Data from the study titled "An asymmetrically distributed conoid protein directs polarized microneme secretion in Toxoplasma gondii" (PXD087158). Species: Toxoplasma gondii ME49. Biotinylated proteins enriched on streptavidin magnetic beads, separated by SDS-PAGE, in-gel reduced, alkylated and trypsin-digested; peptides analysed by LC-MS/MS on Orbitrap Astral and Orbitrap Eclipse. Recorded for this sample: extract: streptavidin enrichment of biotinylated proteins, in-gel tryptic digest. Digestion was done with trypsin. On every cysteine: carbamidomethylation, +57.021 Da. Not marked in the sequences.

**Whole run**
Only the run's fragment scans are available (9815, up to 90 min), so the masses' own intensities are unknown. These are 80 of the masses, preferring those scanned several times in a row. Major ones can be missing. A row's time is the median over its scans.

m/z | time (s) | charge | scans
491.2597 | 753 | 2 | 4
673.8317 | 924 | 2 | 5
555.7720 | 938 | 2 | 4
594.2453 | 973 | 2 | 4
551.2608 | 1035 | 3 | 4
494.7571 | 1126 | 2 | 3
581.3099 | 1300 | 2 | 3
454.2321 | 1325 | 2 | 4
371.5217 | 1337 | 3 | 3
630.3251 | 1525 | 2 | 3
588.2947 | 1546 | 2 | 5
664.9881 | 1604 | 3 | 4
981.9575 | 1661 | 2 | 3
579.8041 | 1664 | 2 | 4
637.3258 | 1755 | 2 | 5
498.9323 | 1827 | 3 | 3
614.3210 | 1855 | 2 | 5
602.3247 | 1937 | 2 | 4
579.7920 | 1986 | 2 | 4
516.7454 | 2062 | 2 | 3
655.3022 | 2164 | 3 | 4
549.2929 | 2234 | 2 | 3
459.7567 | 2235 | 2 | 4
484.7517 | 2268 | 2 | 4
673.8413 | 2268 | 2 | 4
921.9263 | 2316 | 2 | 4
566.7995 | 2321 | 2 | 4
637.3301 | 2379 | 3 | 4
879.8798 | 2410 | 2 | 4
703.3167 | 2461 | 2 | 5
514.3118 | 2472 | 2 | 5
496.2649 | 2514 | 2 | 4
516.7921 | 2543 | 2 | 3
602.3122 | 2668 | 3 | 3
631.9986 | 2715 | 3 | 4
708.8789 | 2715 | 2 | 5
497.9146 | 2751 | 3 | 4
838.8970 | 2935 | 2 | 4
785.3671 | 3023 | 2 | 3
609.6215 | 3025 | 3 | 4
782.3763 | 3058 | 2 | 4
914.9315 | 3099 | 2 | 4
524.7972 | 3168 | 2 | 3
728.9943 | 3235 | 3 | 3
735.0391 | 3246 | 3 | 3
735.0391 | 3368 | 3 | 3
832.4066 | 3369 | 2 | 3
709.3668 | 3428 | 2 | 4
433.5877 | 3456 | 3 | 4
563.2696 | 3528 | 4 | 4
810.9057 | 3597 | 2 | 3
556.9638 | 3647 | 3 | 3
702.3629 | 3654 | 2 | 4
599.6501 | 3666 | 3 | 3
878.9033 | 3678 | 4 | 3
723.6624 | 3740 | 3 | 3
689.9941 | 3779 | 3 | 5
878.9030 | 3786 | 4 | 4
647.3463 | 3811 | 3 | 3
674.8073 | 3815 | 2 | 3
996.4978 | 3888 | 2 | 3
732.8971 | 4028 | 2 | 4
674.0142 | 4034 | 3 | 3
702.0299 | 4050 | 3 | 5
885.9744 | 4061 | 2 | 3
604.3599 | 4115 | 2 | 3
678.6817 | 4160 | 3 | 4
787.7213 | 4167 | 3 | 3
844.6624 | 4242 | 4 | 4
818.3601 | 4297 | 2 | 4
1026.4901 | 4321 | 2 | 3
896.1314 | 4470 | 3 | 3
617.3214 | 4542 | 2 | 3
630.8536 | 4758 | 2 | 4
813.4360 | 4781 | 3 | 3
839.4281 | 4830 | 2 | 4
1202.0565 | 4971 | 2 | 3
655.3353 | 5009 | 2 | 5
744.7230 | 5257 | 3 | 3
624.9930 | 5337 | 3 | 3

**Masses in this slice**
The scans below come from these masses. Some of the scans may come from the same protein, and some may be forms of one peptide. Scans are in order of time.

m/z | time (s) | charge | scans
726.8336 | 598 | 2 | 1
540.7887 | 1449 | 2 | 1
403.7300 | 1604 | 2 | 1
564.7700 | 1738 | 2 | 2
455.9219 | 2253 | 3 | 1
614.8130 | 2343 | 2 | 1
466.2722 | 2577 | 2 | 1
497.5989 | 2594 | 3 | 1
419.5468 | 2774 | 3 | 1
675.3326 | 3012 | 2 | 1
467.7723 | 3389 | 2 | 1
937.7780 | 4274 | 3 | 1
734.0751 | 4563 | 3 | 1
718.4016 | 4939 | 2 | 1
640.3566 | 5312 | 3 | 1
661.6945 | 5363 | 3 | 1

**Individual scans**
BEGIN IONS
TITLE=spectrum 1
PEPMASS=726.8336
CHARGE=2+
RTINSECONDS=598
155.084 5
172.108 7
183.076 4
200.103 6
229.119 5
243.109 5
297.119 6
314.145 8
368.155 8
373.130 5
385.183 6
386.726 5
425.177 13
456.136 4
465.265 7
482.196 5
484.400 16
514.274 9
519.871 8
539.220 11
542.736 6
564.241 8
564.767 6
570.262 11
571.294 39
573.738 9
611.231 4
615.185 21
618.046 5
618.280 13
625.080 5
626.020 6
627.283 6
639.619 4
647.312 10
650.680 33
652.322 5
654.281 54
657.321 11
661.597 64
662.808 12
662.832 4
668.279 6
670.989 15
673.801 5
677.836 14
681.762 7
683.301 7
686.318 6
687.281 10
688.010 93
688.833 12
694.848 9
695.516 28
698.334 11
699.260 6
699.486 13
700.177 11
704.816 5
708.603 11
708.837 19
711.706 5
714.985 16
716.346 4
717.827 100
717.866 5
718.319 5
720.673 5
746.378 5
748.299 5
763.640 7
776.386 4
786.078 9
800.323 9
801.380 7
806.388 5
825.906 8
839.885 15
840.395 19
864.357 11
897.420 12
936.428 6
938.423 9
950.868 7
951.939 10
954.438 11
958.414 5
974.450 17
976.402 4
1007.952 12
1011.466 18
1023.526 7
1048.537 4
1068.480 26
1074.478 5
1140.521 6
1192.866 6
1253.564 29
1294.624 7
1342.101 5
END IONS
Marked peaks:
- 514.274: y6
- 571.294: y7 +G
- 686.318: y8 +N(deam)
- 840.395: y10 +PG
- 897.420: y11 +G
- 954.438: y12 +G
- 1011.466: y13 +G
- 1068.480: y14 +G
- 570.262: y15^2+ +A
- 1253.564: y17 +GG
- 627.283: y17^2+
- 662.808: y18^2+ +A
- 200.103: b2 +QA
- 314.145: b4 +GG
- 385.183: b5 +A
- 183.076: b2-17
- 297.119: b4-17
- 368.155: b5-17
- 425.177: b6-17
- 482.196: b7-17
- 539.220: b8-17
- 864.357: b12-18
- 172.108: a2
- 717.827: p-18^2+
- 718.319: p-17^2+
- 243.109: internal GGAG
Peptide: QAGGAGGGGPGN(deam)GGPGGAR
Chance of being right: 99%
Source protein: Sec1 family protein (TGME49_295000, A0A125YMM9)

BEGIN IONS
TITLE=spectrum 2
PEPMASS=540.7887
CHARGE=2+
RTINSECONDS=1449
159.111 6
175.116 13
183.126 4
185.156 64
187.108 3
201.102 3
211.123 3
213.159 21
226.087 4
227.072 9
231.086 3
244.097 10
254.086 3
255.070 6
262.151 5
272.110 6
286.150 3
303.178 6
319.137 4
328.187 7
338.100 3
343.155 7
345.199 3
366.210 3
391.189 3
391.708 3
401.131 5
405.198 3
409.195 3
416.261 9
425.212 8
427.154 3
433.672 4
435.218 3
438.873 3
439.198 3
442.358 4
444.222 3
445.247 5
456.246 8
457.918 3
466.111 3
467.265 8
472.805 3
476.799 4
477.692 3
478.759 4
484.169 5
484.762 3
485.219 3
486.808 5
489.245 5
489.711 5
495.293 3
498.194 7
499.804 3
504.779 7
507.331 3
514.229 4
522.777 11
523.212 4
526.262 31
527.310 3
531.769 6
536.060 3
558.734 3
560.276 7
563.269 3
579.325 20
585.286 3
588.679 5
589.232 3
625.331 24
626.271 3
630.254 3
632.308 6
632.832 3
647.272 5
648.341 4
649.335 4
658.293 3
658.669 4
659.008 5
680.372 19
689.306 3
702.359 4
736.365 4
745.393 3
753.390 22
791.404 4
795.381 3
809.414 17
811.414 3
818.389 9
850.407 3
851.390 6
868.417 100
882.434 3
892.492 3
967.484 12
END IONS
Marked peaks:
- 262.151: y2 +SR
- 425.212: y3 +Y
- 526.262: y4 +T
- 625.331: y5 +V
- 753.390: y6 +Q
- 868.417: y7 +D
- 967.484: y8 +V
- 213.159: b2 +LV
- 328.187: b3 +D
- 456.246: b4 +Q
- 736.365: y6-17
- 850.407: y7-18
- 851.390: y7-17
Peptide: LVDQVTYSR
Chance of being right: 99%
Source protein: DNA-directed RNA polymerase subunit beta (TGME49_258210, A0A125YPG6)

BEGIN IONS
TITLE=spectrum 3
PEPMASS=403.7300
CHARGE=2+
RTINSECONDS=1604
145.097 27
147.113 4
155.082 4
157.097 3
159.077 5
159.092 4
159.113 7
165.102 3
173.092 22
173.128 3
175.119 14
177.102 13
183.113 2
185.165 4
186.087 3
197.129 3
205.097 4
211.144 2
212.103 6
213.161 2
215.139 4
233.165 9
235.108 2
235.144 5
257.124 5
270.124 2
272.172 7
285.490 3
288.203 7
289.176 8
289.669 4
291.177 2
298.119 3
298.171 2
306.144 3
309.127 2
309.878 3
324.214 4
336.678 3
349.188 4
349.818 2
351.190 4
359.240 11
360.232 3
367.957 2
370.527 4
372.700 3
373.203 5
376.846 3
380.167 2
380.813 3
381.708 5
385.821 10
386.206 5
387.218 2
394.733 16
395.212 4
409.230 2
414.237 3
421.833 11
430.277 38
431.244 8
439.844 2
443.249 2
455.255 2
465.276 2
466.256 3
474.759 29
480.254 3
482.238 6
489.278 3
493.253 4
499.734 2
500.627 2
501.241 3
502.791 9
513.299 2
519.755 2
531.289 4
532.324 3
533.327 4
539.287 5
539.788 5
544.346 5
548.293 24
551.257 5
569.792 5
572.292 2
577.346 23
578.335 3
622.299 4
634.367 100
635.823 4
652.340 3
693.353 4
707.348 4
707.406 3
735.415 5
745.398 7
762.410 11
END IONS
Marked peaks:
- 175.119: y1 +R
- 288.203: y2 +L
- 359.240: y3 +A
- 430.277: y4 +A
- 577.346: y5 +F
- 289.176: y5^2+
- 634.367: y6 +G
- 735.415: y7 +T
- 173.092: b2 +AT
- 155.082: b2-18
- 212.103: b3-18
- 501.241: b6-18
- 145.097: a2
- 395.212: p-17^2+
- 159.077: internal TG
- 177.102: internal GF-28
- 205.097: internal GF
- 306.144: internal TGF
Peptide: ATGFAALR
Chance of being right: 99%
Source protein: Inner membrane complex protein IMC2A (IMC2A, S8G6H2)

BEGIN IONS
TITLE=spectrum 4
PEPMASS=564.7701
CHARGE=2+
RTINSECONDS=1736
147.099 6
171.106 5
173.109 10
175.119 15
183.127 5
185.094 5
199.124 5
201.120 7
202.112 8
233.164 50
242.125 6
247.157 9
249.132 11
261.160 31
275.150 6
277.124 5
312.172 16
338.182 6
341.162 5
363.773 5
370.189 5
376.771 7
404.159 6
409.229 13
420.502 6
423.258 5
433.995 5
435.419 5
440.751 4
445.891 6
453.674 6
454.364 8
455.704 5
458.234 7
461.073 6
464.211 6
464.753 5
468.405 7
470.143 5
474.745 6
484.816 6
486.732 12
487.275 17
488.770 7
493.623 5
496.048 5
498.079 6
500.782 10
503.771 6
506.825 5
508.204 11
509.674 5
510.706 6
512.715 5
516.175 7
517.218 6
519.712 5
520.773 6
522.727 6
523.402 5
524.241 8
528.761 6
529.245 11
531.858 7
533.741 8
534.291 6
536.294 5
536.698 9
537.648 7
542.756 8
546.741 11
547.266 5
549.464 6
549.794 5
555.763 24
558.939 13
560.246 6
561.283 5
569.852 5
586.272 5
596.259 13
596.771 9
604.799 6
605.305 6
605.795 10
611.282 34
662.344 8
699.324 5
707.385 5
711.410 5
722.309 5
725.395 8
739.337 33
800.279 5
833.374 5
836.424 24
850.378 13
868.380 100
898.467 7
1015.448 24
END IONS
Marked peaks:
- 175.119: y1 +R
- 338.182: y2 +Y
- 524.241: y4 +DA
- 611.282: y5 +S
- 739.337: y6 +Q
- 868.380: y7 +E
- 1015.448: y8 +F
- 261.160: b2 +LF
- 722.309: y6-17
- 233.164: a2
- 555.763: p-18^2+
Peptide: LFEQSDAYR
Chance of being right: 99%
Source protein: DNA-directed RNA polymerase subunit beta (TGME49_258210, A0A125YPG6)

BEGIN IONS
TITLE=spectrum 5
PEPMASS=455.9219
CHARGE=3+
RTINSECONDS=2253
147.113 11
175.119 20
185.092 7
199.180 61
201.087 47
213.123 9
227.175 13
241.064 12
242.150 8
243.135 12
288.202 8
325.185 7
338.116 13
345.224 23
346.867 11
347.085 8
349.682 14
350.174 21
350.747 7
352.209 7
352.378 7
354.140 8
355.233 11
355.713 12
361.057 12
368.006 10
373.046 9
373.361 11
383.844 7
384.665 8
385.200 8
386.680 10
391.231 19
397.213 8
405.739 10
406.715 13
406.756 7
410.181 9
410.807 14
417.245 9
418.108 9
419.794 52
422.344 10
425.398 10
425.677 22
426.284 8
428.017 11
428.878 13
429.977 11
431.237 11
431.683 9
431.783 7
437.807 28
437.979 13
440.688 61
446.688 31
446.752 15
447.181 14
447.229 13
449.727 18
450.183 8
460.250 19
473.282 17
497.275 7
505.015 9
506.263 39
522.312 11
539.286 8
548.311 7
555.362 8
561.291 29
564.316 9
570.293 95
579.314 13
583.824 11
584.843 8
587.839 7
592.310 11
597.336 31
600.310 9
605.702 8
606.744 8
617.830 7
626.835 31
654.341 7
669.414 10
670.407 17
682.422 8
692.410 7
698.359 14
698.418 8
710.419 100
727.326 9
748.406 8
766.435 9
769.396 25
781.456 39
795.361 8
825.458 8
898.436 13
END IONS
Marked peaks:
- 175.119: y1 +R
- 288.202: y2 +L
- 345.224: y3 +G
- 460.250: y4 +N(deam)
- 698.359: y6 +HT
- 349.682: y6^2+
- 769.396: y7 +A
- 385.200: y7^2+
- 898.436: y8 +E
- 506.263: y9^2+ +L
- 570.293: y11^2+ +GA
- 626.835: y12^2+ +I
- 227.175: b2 +LI
- 355.233: b4 +GA
- 617.830: y12-18^2+
- 199.180: a2
- 242.150: internal IGA
- 354.140: internal HTN(deam)
Peptide: LIGALEAHTN(deam)GLR
Chance of being right: 99%
Source protein: FACT complex subunit (FACT140, A0A125YHC4)

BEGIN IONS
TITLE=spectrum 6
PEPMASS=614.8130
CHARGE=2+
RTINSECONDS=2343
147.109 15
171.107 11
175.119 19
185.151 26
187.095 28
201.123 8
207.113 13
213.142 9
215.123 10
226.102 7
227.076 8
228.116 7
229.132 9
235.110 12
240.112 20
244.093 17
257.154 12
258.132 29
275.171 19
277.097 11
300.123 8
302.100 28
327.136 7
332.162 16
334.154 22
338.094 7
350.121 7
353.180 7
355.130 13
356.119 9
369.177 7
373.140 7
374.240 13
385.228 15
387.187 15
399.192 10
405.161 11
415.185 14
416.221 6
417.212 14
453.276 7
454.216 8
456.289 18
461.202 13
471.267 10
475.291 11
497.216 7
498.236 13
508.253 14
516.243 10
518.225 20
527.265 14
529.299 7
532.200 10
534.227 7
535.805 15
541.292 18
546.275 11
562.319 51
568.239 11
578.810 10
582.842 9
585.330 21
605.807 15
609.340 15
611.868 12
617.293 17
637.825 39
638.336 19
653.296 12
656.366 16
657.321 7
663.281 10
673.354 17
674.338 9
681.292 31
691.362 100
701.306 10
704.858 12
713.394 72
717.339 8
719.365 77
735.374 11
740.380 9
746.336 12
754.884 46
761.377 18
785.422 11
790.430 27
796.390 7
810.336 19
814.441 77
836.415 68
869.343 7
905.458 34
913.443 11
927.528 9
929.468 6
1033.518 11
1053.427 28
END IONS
Marked peaks:
- 175.119: y1 +R
- 416.221: y4 +PGS
- 814.441: y8
- 929.468: y9 +D
- 415.185: b4
- 201.123: a2
- 387.187: a4
- 605.807: p-18^2+
Peptide: LDADGLVEPGSR
Chance of being right: 90%
Source protein: DNA-directed RNA polymerase subunit beta (TGME49_258210, A0A125YPG6)
Probably mixed in: LAM(ox)EGYEQDVESTVQK (3+, m/z 614.95): y2 275.171, b3 332.162, y3 374.240, b5 518.225, y5 562.319, b6 681.292, y6 691.362, y7 790.430, b7 810.336, y8 905.458, y9 1033.518

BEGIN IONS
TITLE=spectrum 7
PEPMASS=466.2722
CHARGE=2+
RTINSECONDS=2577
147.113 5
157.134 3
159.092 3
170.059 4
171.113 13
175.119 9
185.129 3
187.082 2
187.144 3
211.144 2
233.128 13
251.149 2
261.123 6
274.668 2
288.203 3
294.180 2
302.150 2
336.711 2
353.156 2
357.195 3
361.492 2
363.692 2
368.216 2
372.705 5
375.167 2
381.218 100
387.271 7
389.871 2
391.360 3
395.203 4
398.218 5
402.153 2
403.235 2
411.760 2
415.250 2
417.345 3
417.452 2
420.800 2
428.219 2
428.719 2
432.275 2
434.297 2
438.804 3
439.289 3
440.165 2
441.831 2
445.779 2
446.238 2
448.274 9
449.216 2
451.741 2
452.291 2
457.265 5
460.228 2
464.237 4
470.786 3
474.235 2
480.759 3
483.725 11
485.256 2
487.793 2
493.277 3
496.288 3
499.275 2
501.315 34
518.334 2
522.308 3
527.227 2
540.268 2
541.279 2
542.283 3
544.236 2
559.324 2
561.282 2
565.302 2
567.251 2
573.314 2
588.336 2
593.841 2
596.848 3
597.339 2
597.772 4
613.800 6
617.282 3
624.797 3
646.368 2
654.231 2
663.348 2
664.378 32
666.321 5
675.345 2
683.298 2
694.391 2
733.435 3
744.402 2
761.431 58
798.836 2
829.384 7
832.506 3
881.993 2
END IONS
Marked peaks:
- 175.119: y1 +R
- 288.203: y2 +L
- 387.271: y3 +V
- 501.315: y4 +N
- 664.378: y5 +Y
- 761.431: y6 +P
- 381.218: y6^2+
- 171.113: b2 +GL
- 744.402: y6-17
- 372.705: y6-17^2+
- 457.265: p-18^2+
- 211.144: internal LP
- 233.128: internal PY-28
- 261.123: internal PY
- 375.167: internal PYN
- 474.235: internal PYNV
Peptide: GLPYNVLR
Chance of being right: 99%
Source protein: Inner membrane complex protein IMC2A (IMC2A, S8G6H2)

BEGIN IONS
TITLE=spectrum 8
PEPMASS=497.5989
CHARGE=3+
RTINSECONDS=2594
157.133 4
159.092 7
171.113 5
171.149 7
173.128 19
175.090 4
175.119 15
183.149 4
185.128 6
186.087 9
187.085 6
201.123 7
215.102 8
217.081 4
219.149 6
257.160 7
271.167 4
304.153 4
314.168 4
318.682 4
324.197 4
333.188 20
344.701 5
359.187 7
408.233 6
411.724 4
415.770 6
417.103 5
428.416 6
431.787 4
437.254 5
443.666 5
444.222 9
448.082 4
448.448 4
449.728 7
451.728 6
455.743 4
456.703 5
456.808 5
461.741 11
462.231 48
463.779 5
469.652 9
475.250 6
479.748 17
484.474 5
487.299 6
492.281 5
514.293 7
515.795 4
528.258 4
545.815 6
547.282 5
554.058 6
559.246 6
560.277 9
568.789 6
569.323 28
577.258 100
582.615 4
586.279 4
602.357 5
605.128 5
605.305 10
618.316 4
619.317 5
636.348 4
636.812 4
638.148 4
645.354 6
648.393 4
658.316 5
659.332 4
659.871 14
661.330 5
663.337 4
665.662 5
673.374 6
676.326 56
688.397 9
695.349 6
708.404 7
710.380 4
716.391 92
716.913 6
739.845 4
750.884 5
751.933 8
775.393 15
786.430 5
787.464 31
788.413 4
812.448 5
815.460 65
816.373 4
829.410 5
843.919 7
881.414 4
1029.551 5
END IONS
Marked peaks:
- 175.119: y1 +R
- 333.188: y3 +GT
- 462.231: y4 +E
- 577.258: y5 +D
- 676.326: y6 +V
- 775.393: y7 +V
- 710.380: y12^2+
- 359.187: b3 +AMR
- 569.323: b5 +PL
- 716.391: b6 +F
- 815.460: b7 +V
- 408.233: b7^2+
- 1029.551: b9 +VD
- 444.222: y4-18
- 559.246: y5-18
- 658.316: y6-18
- 175.090: a2
- 688.397: a6
- 787.464: a7
- 215.102: internal VD
Peptide: AMRPLFVVDEGTR
Chance of being right: 99%
Source protein: DNA-directed RNA polymerase subunit beta (TGME49_258210, A0A125YPG6)

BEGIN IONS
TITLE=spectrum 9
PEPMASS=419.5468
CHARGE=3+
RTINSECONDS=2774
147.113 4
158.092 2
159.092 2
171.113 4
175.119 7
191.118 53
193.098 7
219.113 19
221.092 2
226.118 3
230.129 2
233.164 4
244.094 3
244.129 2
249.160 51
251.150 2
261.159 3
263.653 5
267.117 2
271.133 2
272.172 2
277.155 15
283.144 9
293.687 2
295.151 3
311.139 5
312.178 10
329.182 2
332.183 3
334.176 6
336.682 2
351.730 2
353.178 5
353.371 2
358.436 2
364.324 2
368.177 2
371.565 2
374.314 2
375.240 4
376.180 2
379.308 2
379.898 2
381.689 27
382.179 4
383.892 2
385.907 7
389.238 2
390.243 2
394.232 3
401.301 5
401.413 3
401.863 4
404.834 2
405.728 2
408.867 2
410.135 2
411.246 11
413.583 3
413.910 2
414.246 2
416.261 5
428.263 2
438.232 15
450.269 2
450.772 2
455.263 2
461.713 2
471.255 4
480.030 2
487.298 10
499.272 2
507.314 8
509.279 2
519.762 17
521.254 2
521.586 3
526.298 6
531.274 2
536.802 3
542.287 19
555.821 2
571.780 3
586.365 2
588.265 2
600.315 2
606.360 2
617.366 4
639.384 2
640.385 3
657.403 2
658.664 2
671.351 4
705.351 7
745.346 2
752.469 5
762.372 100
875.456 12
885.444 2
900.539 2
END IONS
Marked peaks:
- 175.119: y1 +R
- 312.178: y2 +H
- 411.246: y3 +V
- 542.287: y4 +M
- 705.351: y5 +Y
- 353.178: y5^2+
- 762.372: y6 +G
- 381.689: y6^2+
- 875.456: y7 +I
- 438.232: y7^2+
- 519.762: y8^2+ +Y
- 219.113: b2 +AF
- 382.179: b3 +Y
- 158.092: y1-17
- 295.151: y2-17
- 745.346: y6-17
- 191.118: a2
- 171.113: internal IG
- 193.098: internal GY-28
- 221.092: internal GY
- 249.160: internal YI-28
- 277.155: internal YI
- 283.144: internal FY-28
- 311.139: internal FY
- 334.176: internal YIG
- 368.177: internal MVH
Peptide: AFYIGYMVHR
Chance of being right: 99%
Source protein: DNA-directed RNA polymerase subunit beta (TGME49_258210, A0A125YPG6)

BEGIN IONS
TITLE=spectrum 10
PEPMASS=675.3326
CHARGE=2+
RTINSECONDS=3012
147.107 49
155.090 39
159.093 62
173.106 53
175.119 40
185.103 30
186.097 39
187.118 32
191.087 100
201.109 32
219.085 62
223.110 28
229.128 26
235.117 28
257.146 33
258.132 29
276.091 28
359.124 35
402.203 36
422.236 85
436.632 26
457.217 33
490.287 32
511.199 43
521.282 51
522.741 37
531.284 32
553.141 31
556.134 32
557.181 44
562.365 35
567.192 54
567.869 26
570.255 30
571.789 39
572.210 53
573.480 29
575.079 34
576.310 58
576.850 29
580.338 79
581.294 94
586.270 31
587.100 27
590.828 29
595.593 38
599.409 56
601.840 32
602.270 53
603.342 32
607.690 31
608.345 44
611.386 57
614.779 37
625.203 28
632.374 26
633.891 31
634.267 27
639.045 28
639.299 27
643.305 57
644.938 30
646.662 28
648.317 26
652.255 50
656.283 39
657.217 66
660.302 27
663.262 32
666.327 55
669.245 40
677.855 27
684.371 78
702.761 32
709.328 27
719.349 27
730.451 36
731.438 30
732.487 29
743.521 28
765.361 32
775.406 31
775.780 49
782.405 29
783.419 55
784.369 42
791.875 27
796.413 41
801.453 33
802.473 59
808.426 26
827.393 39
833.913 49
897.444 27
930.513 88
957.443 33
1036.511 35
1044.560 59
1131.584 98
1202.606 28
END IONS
Marked peaks:
- 422.236: y3 +FQK
- 684.371: y5 +YV
- 930.513: y7 +FV
- 1044.560: y8 +N
- 1131.584: y9 +S
- 1202.606: y10 +A
- 765.361: b7-64
- 191.087: a2
- 666.327: p-18^2+
Peptide: M(ox)ASNFVYVFQK
Chance of being right: 90%
Source protein: DNA-directed RNA polymerase subunit beta (TGME49_258210, A0A125YPG6)

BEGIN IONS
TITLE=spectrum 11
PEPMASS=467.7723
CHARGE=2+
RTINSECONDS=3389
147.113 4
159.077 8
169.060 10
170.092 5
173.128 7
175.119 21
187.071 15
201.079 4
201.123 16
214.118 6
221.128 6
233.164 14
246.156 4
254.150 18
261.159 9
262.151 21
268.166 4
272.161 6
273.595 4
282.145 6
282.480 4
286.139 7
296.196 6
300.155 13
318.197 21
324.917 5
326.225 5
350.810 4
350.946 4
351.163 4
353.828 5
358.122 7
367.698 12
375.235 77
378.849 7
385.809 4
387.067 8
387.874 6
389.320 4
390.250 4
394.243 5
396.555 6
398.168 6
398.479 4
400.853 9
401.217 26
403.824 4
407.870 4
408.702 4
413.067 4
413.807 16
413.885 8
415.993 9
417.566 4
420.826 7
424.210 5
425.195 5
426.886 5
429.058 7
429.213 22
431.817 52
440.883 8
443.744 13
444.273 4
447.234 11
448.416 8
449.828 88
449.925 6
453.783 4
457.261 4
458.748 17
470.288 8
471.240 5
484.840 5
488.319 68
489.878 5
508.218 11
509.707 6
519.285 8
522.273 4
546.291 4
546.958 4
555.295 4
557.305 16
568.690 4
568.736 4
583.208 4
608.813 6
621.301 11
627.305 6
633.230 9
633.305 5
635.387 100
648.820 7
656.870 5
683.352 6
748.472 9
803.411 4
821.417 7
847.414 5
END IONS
Marked peaks:
- 175.119: y1 +R
- 262.151: y2 +S
- 375.235: y3 +L
- 488.319: y4 +L
- 635.387: y5 +F
- 318.197: y5^2+
- 748.472: y6 +I
- 187.071: b2 +EG
- 300.155: b3 +I
- 394.243: y7-18^2+
- 169.060: b2-18
- 282.145: b3-18
- 429.213: b4-18
- 159.077: a2
- 272.161: a3
Peptide: EGIFLLSR
Chance of being right: 99%
Source protein: FACT complex subunit (FACT140, A0A125YHC4)

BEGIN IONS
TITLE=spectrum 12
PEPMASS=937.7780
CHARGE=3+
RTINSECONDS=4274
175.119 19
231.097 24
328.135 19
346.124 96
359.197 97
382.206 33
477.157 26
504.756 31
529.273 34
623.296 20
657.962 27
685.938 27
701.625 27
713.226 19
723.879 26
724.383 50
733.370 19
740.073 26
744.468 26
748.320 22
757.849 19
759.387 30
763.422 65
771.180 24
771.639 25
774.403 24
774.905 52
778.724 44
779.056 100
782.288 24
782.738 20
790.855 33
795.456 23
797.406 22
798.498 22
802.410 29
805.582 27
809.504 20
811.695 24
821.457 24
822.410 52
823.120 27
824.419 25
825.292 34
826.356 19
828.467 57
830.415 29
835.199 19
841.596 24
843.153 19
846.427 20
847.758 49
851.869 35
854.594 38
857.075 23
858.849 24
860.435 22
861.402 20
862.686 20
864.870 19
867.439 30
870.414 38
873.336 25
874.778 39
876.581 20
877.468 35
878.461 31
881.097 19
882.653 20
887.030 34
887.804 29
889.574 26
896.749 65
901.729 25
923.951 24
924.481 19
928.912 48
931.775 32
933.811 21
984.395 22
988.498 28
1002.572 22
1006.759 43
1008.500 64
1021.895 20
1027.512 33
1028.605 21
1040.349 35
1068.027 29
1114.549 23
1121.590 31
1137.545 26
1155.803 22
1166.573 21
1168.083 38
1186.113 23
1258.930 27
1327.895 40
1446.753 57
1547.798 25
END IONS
Marked peaks:
- 175.119: y1 +R
- 763.422: y7
- 877.468: y8 +N
- 1008.500: y9 +M
- 504.756: y9^2+
- 1121.590: y10 +I
- 1446.753: y13 +PDL
- 723.879: y13^2+
- 1547.798: y14 +T
- 774.403: y14^2+
- 988.498: y18^2+
- 231.097: b2 +TE
- 346.124: b3 +D
- 860.435: y8-17
- 931.775: p-17^3+
- 724.383: y13^2+ isotope
- 774.905: y14^2+ isotope
Peptide: TEDMPFNEEGITPDLIMNPHAVPSR isolated at M+1
Chance of being right: 98%
Source protein: DNA-directed RNA polymerase subunit beta (TGME49_258210, A0A125YPG6)

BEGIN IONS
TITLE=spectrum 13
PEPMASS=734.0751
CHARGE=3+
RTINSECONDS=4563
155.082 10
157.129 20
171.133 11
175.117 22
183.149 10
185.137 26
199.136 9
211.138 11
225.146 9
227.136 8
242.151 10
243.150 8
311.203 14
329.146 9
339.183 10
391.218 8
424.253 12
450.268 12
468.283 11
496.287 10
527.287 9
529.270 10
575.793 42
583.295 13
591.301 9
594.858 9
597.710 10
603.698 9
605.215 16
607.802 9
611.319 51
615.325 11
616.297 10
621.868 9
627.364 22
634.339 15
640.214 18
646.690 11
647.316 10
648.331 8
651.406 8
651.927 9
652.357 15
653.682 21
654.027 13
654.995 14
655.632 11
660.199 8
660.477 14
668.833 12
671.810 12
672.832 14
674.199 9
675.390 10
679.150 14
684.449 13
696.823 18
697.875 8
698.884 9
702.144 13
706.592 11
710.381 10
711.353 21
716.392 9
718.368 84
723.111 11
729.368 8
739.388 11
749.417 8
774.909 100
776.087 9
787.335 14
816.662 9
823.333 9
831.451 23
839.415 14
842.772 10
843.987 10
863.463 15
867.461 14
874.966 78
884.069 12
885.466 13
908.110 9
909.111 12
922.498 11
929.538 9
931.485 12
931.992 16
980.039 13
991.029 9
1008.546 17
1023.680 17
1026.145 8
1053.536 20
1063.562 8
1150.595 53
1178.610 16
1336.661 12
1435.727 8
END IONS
Marked peaks:
- 175.117: y1 +R
- 583.295: y5
- 711.353: y6 +Q
- 839.415: y7 +Q
- 1053.536: y9 +TL
- 1150.595: y10 +P
- 611.319: y11^2+ +A
- 1336.661: y12 +D
- 668.833: y12^2+
- 1435.727: y13 +V
- 718.368: y13^2+
- 774.909: y14^2+ +L
- 831.451: y15^2+ +L
- 874.966: y16^2+ +S
- 980.039: y18^2+ +PL
- 1008.546: y19^2+ +G
- 242.151: b3 +LAG
- 922.498: y17-18^2+
Peptide: LAGPLSLLVDAPTLQQHGVDR
Chance of being right: 99%
Source protein: Sec1 family protein (TGME49_295000, A0A125YMM9)

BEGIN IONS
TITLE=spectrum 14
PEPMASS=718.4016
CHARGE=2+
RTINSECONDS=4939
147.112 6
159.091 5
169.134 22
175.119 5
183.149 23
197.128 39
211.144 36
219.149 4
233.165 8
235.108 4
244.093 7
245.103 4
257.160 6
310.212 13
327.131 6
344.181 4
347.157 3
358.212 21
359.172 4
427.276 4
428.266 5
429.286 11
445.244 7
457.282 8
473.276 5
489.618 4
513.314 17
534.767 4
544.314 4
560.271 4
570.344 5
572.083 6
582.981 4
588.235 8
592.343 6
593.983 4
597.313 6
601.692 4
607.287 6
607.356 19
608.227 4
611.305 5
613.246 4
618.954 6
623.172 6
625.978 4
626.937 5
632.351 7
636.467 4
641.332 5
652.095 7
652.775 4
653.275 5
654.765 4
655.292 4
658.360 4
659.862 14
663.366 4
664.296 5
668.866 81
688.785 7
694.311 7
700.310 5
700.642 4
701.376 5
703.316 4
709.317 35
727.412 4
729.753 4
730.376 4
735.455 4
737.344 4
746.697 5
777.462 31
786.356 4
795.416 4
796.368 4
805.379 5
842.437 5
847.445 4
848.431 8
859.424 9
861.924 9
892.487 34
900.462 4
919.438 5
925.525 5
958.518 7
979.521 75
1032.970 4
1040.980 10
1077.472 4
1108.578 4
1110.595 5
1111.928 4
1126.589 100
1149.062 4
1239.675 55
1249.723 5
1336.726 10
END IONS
Marked peaks:
- 175.119: y1 +R
- 607.356: y5
- 777.462: y7 +GL
- 892.487: y8 +D
- 979.521: y9 +S
- 1126.589: y10 +F
- 1239.675: y11 +L
- 1336.726: y12 +P
- 668.866: y12^2+
- 197.128: b2 +VP
- 310.212: b3 +L
- 457.282: b4 +F
- 544.314: b5 +S
- 1108.578: y10-18
- 659.862: y12-18^2+
- 641.332: b6-18
- 169.134: a2
- 429.286: a4
- 183.149: internal PL-28
- 211.144: internal PL
- 235.108: internal FS
- 358.212: internal PLF
- 445.244: internal PLFS
- 560.271: internal PLFSD
Peptide: VPLFSDGLFATLR
Chance of being right: 99%
Source protein: Sec1 family protein (TGME49_295000, A0A125YMM9)

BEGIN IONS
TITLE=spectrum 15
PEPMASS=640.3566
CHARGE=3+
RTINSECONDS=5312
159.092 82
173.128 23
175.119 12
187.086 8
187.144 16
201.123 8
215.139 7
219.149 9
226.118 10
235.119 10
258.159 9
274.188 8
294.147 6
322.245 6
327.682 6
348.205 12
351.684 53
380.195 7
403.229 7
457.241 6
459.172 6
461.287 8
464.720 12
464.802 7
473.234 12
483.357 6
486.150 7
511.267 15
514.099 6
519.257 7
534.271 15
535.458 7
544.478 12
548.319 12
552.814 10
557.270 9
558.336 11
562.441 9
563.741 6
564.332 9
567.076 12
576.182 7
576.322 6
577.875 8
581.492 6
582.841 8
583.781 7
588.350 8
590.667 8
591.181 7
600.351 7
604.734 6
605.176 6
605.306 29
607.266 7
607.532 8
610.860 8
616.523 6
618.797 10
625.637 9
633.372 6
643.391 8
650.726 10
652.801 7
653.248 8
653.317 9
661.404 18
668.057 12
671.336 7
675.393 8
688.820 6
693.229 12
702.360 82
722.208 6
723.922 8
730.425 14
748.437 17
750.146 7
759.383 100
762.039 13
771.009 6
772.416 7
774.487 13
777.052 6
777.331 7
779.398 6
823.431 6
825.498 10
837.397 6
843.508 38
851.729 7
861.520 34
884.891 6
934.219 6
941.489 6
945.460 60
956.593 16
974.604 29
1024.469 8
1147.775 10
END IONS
Marked peaks:
- 175.119: y1 +R
- 274.188: y2 +V
- 403.229: y3 +E
- 534.271: y4 +M
- 605.306: y5 +A
- 702.360: y6 +P
- 351.684: y6^2+
- 759.383: y7 +G
- 380.195: y7^2+
- 945.460: y8 +W
- 473.234: y8^2+
- 201.123: b2 +SI
- 548.319: b5 +PHI
- 661.404: b6 +L
- 748.437: b7 +S
- 861.520: b8 +L
- 974.604: b9 +L
- 464.720: y8-17^2+
- 643.391: b6-18
- 730.425: b7-18
- 843.508: b8-18
- 956.593: b9-18
- 600.351: b11-18^2+
- 173.128: a2
- 226.118: internal GPA
- 235.119: internal PH
- 348.205: internal IPH
- 461.287: internal IPHI
- 159.092: Imm-W
Peptide: SIPHILSLLWGPAMEVR
Chance of being right: 99%
Source protein: Sec1 family protein (TGME49_295000, A0A125YMM9)

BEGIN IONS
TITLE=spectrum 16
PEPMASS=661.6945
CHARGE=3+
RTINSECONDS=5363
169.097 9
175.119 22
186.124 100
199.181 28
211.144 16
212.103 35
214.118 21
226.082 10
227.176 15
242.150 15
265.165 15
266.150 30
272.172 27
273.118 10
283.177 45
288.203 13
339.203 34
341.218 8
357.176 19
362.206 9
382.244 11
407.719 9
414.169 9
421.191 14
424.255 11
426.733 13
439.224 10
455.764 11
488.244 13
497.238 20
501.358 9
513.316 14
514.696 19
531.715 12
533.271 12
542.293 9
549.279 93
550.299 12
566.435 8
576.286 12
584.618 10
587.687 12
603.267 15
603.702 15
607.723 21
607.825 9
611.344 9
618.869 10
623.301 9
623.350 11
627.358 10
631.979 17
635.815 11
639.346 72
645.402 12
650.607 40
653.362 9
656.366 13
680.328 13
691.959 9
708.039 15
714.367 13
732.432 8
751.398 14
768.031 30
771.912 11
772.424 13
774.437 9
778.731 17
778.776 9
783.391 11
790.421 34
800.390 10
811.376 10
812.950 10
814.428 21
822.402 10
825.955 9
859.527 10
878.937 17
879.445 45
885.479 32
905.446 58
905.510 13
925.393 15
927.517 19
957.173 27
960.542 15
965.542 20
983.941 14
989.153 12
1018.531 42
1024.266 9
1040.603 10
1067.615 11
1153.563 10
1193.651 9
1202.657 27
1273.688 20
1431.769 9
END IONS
Marked peaks:
- 175.119: y1 +R
- 549.279: y4 +STW
- 790.421: y6 +QL
- 905.446: y7 +D
- 1018.531: y8 +L
- 1202.657: y10 +AI
- 1273.688: y11 +A
- 1431.769: y13 +AS
- 885.479: y16^2+ +PLQ
- 214.118: b2 +NV
- 424.255: b4 +PL
- 623.350: b6 +QA
- 965.542: b10
- 1193.651: b12 +LD
- 186.124: a2
- 283.177: a3
- 339.203: internal PLQ
- 357.176: internal LDQ
Peptide: NVPLQASAAILDQLSTWR
Chance of being right: 99%
Source protein: VPS9 domain-containing protein (TGME49_281570, S8F6M5)

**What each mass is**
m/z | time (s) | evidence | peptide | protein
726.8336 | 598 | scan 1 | QAGGAGGGGPGN(deam)GGPGGAR | Sec1 family protein (A0A125YMM9)
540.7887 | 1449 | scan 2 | LVDQVTYSR | DNA-directed RNA polymerase subunit beta (A0A125YPG6)
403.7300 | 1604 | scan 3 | ATGFAALR | IMC2A
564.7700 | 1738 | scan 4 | LFEQSDAYR | DNA-directed RNA polymerase subunit beta (A0A125YPG6)
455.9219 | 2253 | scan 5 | LIGALEAHTN(deam)GLR | FACT140
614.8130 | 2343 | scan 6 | LDADGLVEPGSR | DNA-directed RNA polymerase subunit beta (A0A125YPG6)
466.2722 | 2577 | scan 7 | GLPYNVLR | IMC2A
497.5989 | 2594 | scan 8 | AMRPLFVVDEGTR | DNA-directed RNA polymerase subunit beta (A0A125YPG6)
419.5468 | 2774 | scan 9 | AFYIGYMVHR | DNA-directed RNA polymerase subunit beta (A0A125YPG6)
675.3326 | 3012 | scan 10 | M(ox)ASNFVYVFQK | DNA-directed RNA polymerase subunit beta (A0A125YPG6)
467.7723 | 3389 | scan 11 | EGIFLLSR | FACT140
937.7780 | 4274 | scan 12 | TEDMPFNEEGITPDLIMNPHAVPSR isolated at M+1 | DNA-directed RNA polymerase subunit beta (A0A125YPG6)
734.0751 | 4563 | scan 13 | LAGPLSLLVDAPTLQQHGVDR | Sec1 family protein (A0A125YMM9)
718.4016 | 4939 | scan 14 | VPLFSDGLFATLR | Sec1 family protein (A0A125YMM9)
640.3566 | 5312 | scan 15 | SIPHILSLLWGPAMEVR | Sec1 family protein (A0A125YMM9)
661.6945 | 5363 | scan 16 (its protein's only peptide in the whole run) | NVPLQASAAILDQLSTWR | VPS9 domain-containing protein (S8F6M5) (rests on one peptide)

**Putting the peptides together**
- Scans 1, 13, 14 and 15: 4 peptides of Sec1 family protein (TGME49_295000, A0A125YMM9). These scans cover residues 97-117, 582-600, 619-631 and 907-923 of its 1053 residues.
- Scans 2, 4, 6, 8, 9, 10 and 12: 7 peptides of DNA-directed RNA polymerase subunit beta (TGME49_258210, A0A125YPG6). These scans cover residues 210-218, 272-282, 435-444, 694-706, 922-933, 1035-1059 and 1190-1198 of its 1259 residues.
- Scans 3 and 7: 2 peptides of Inner membrane complex protein IMC2A (IMC2A, S8G6H2). These scans cover residues 245-252 and 737-744 of its 1491 residues.
- Scans 5 and 11: 2 peptides of FACT complex subunit (FACT140, A0A125YHC4). These scans cover residues 162-169 and 832-844 of its 1198 residues.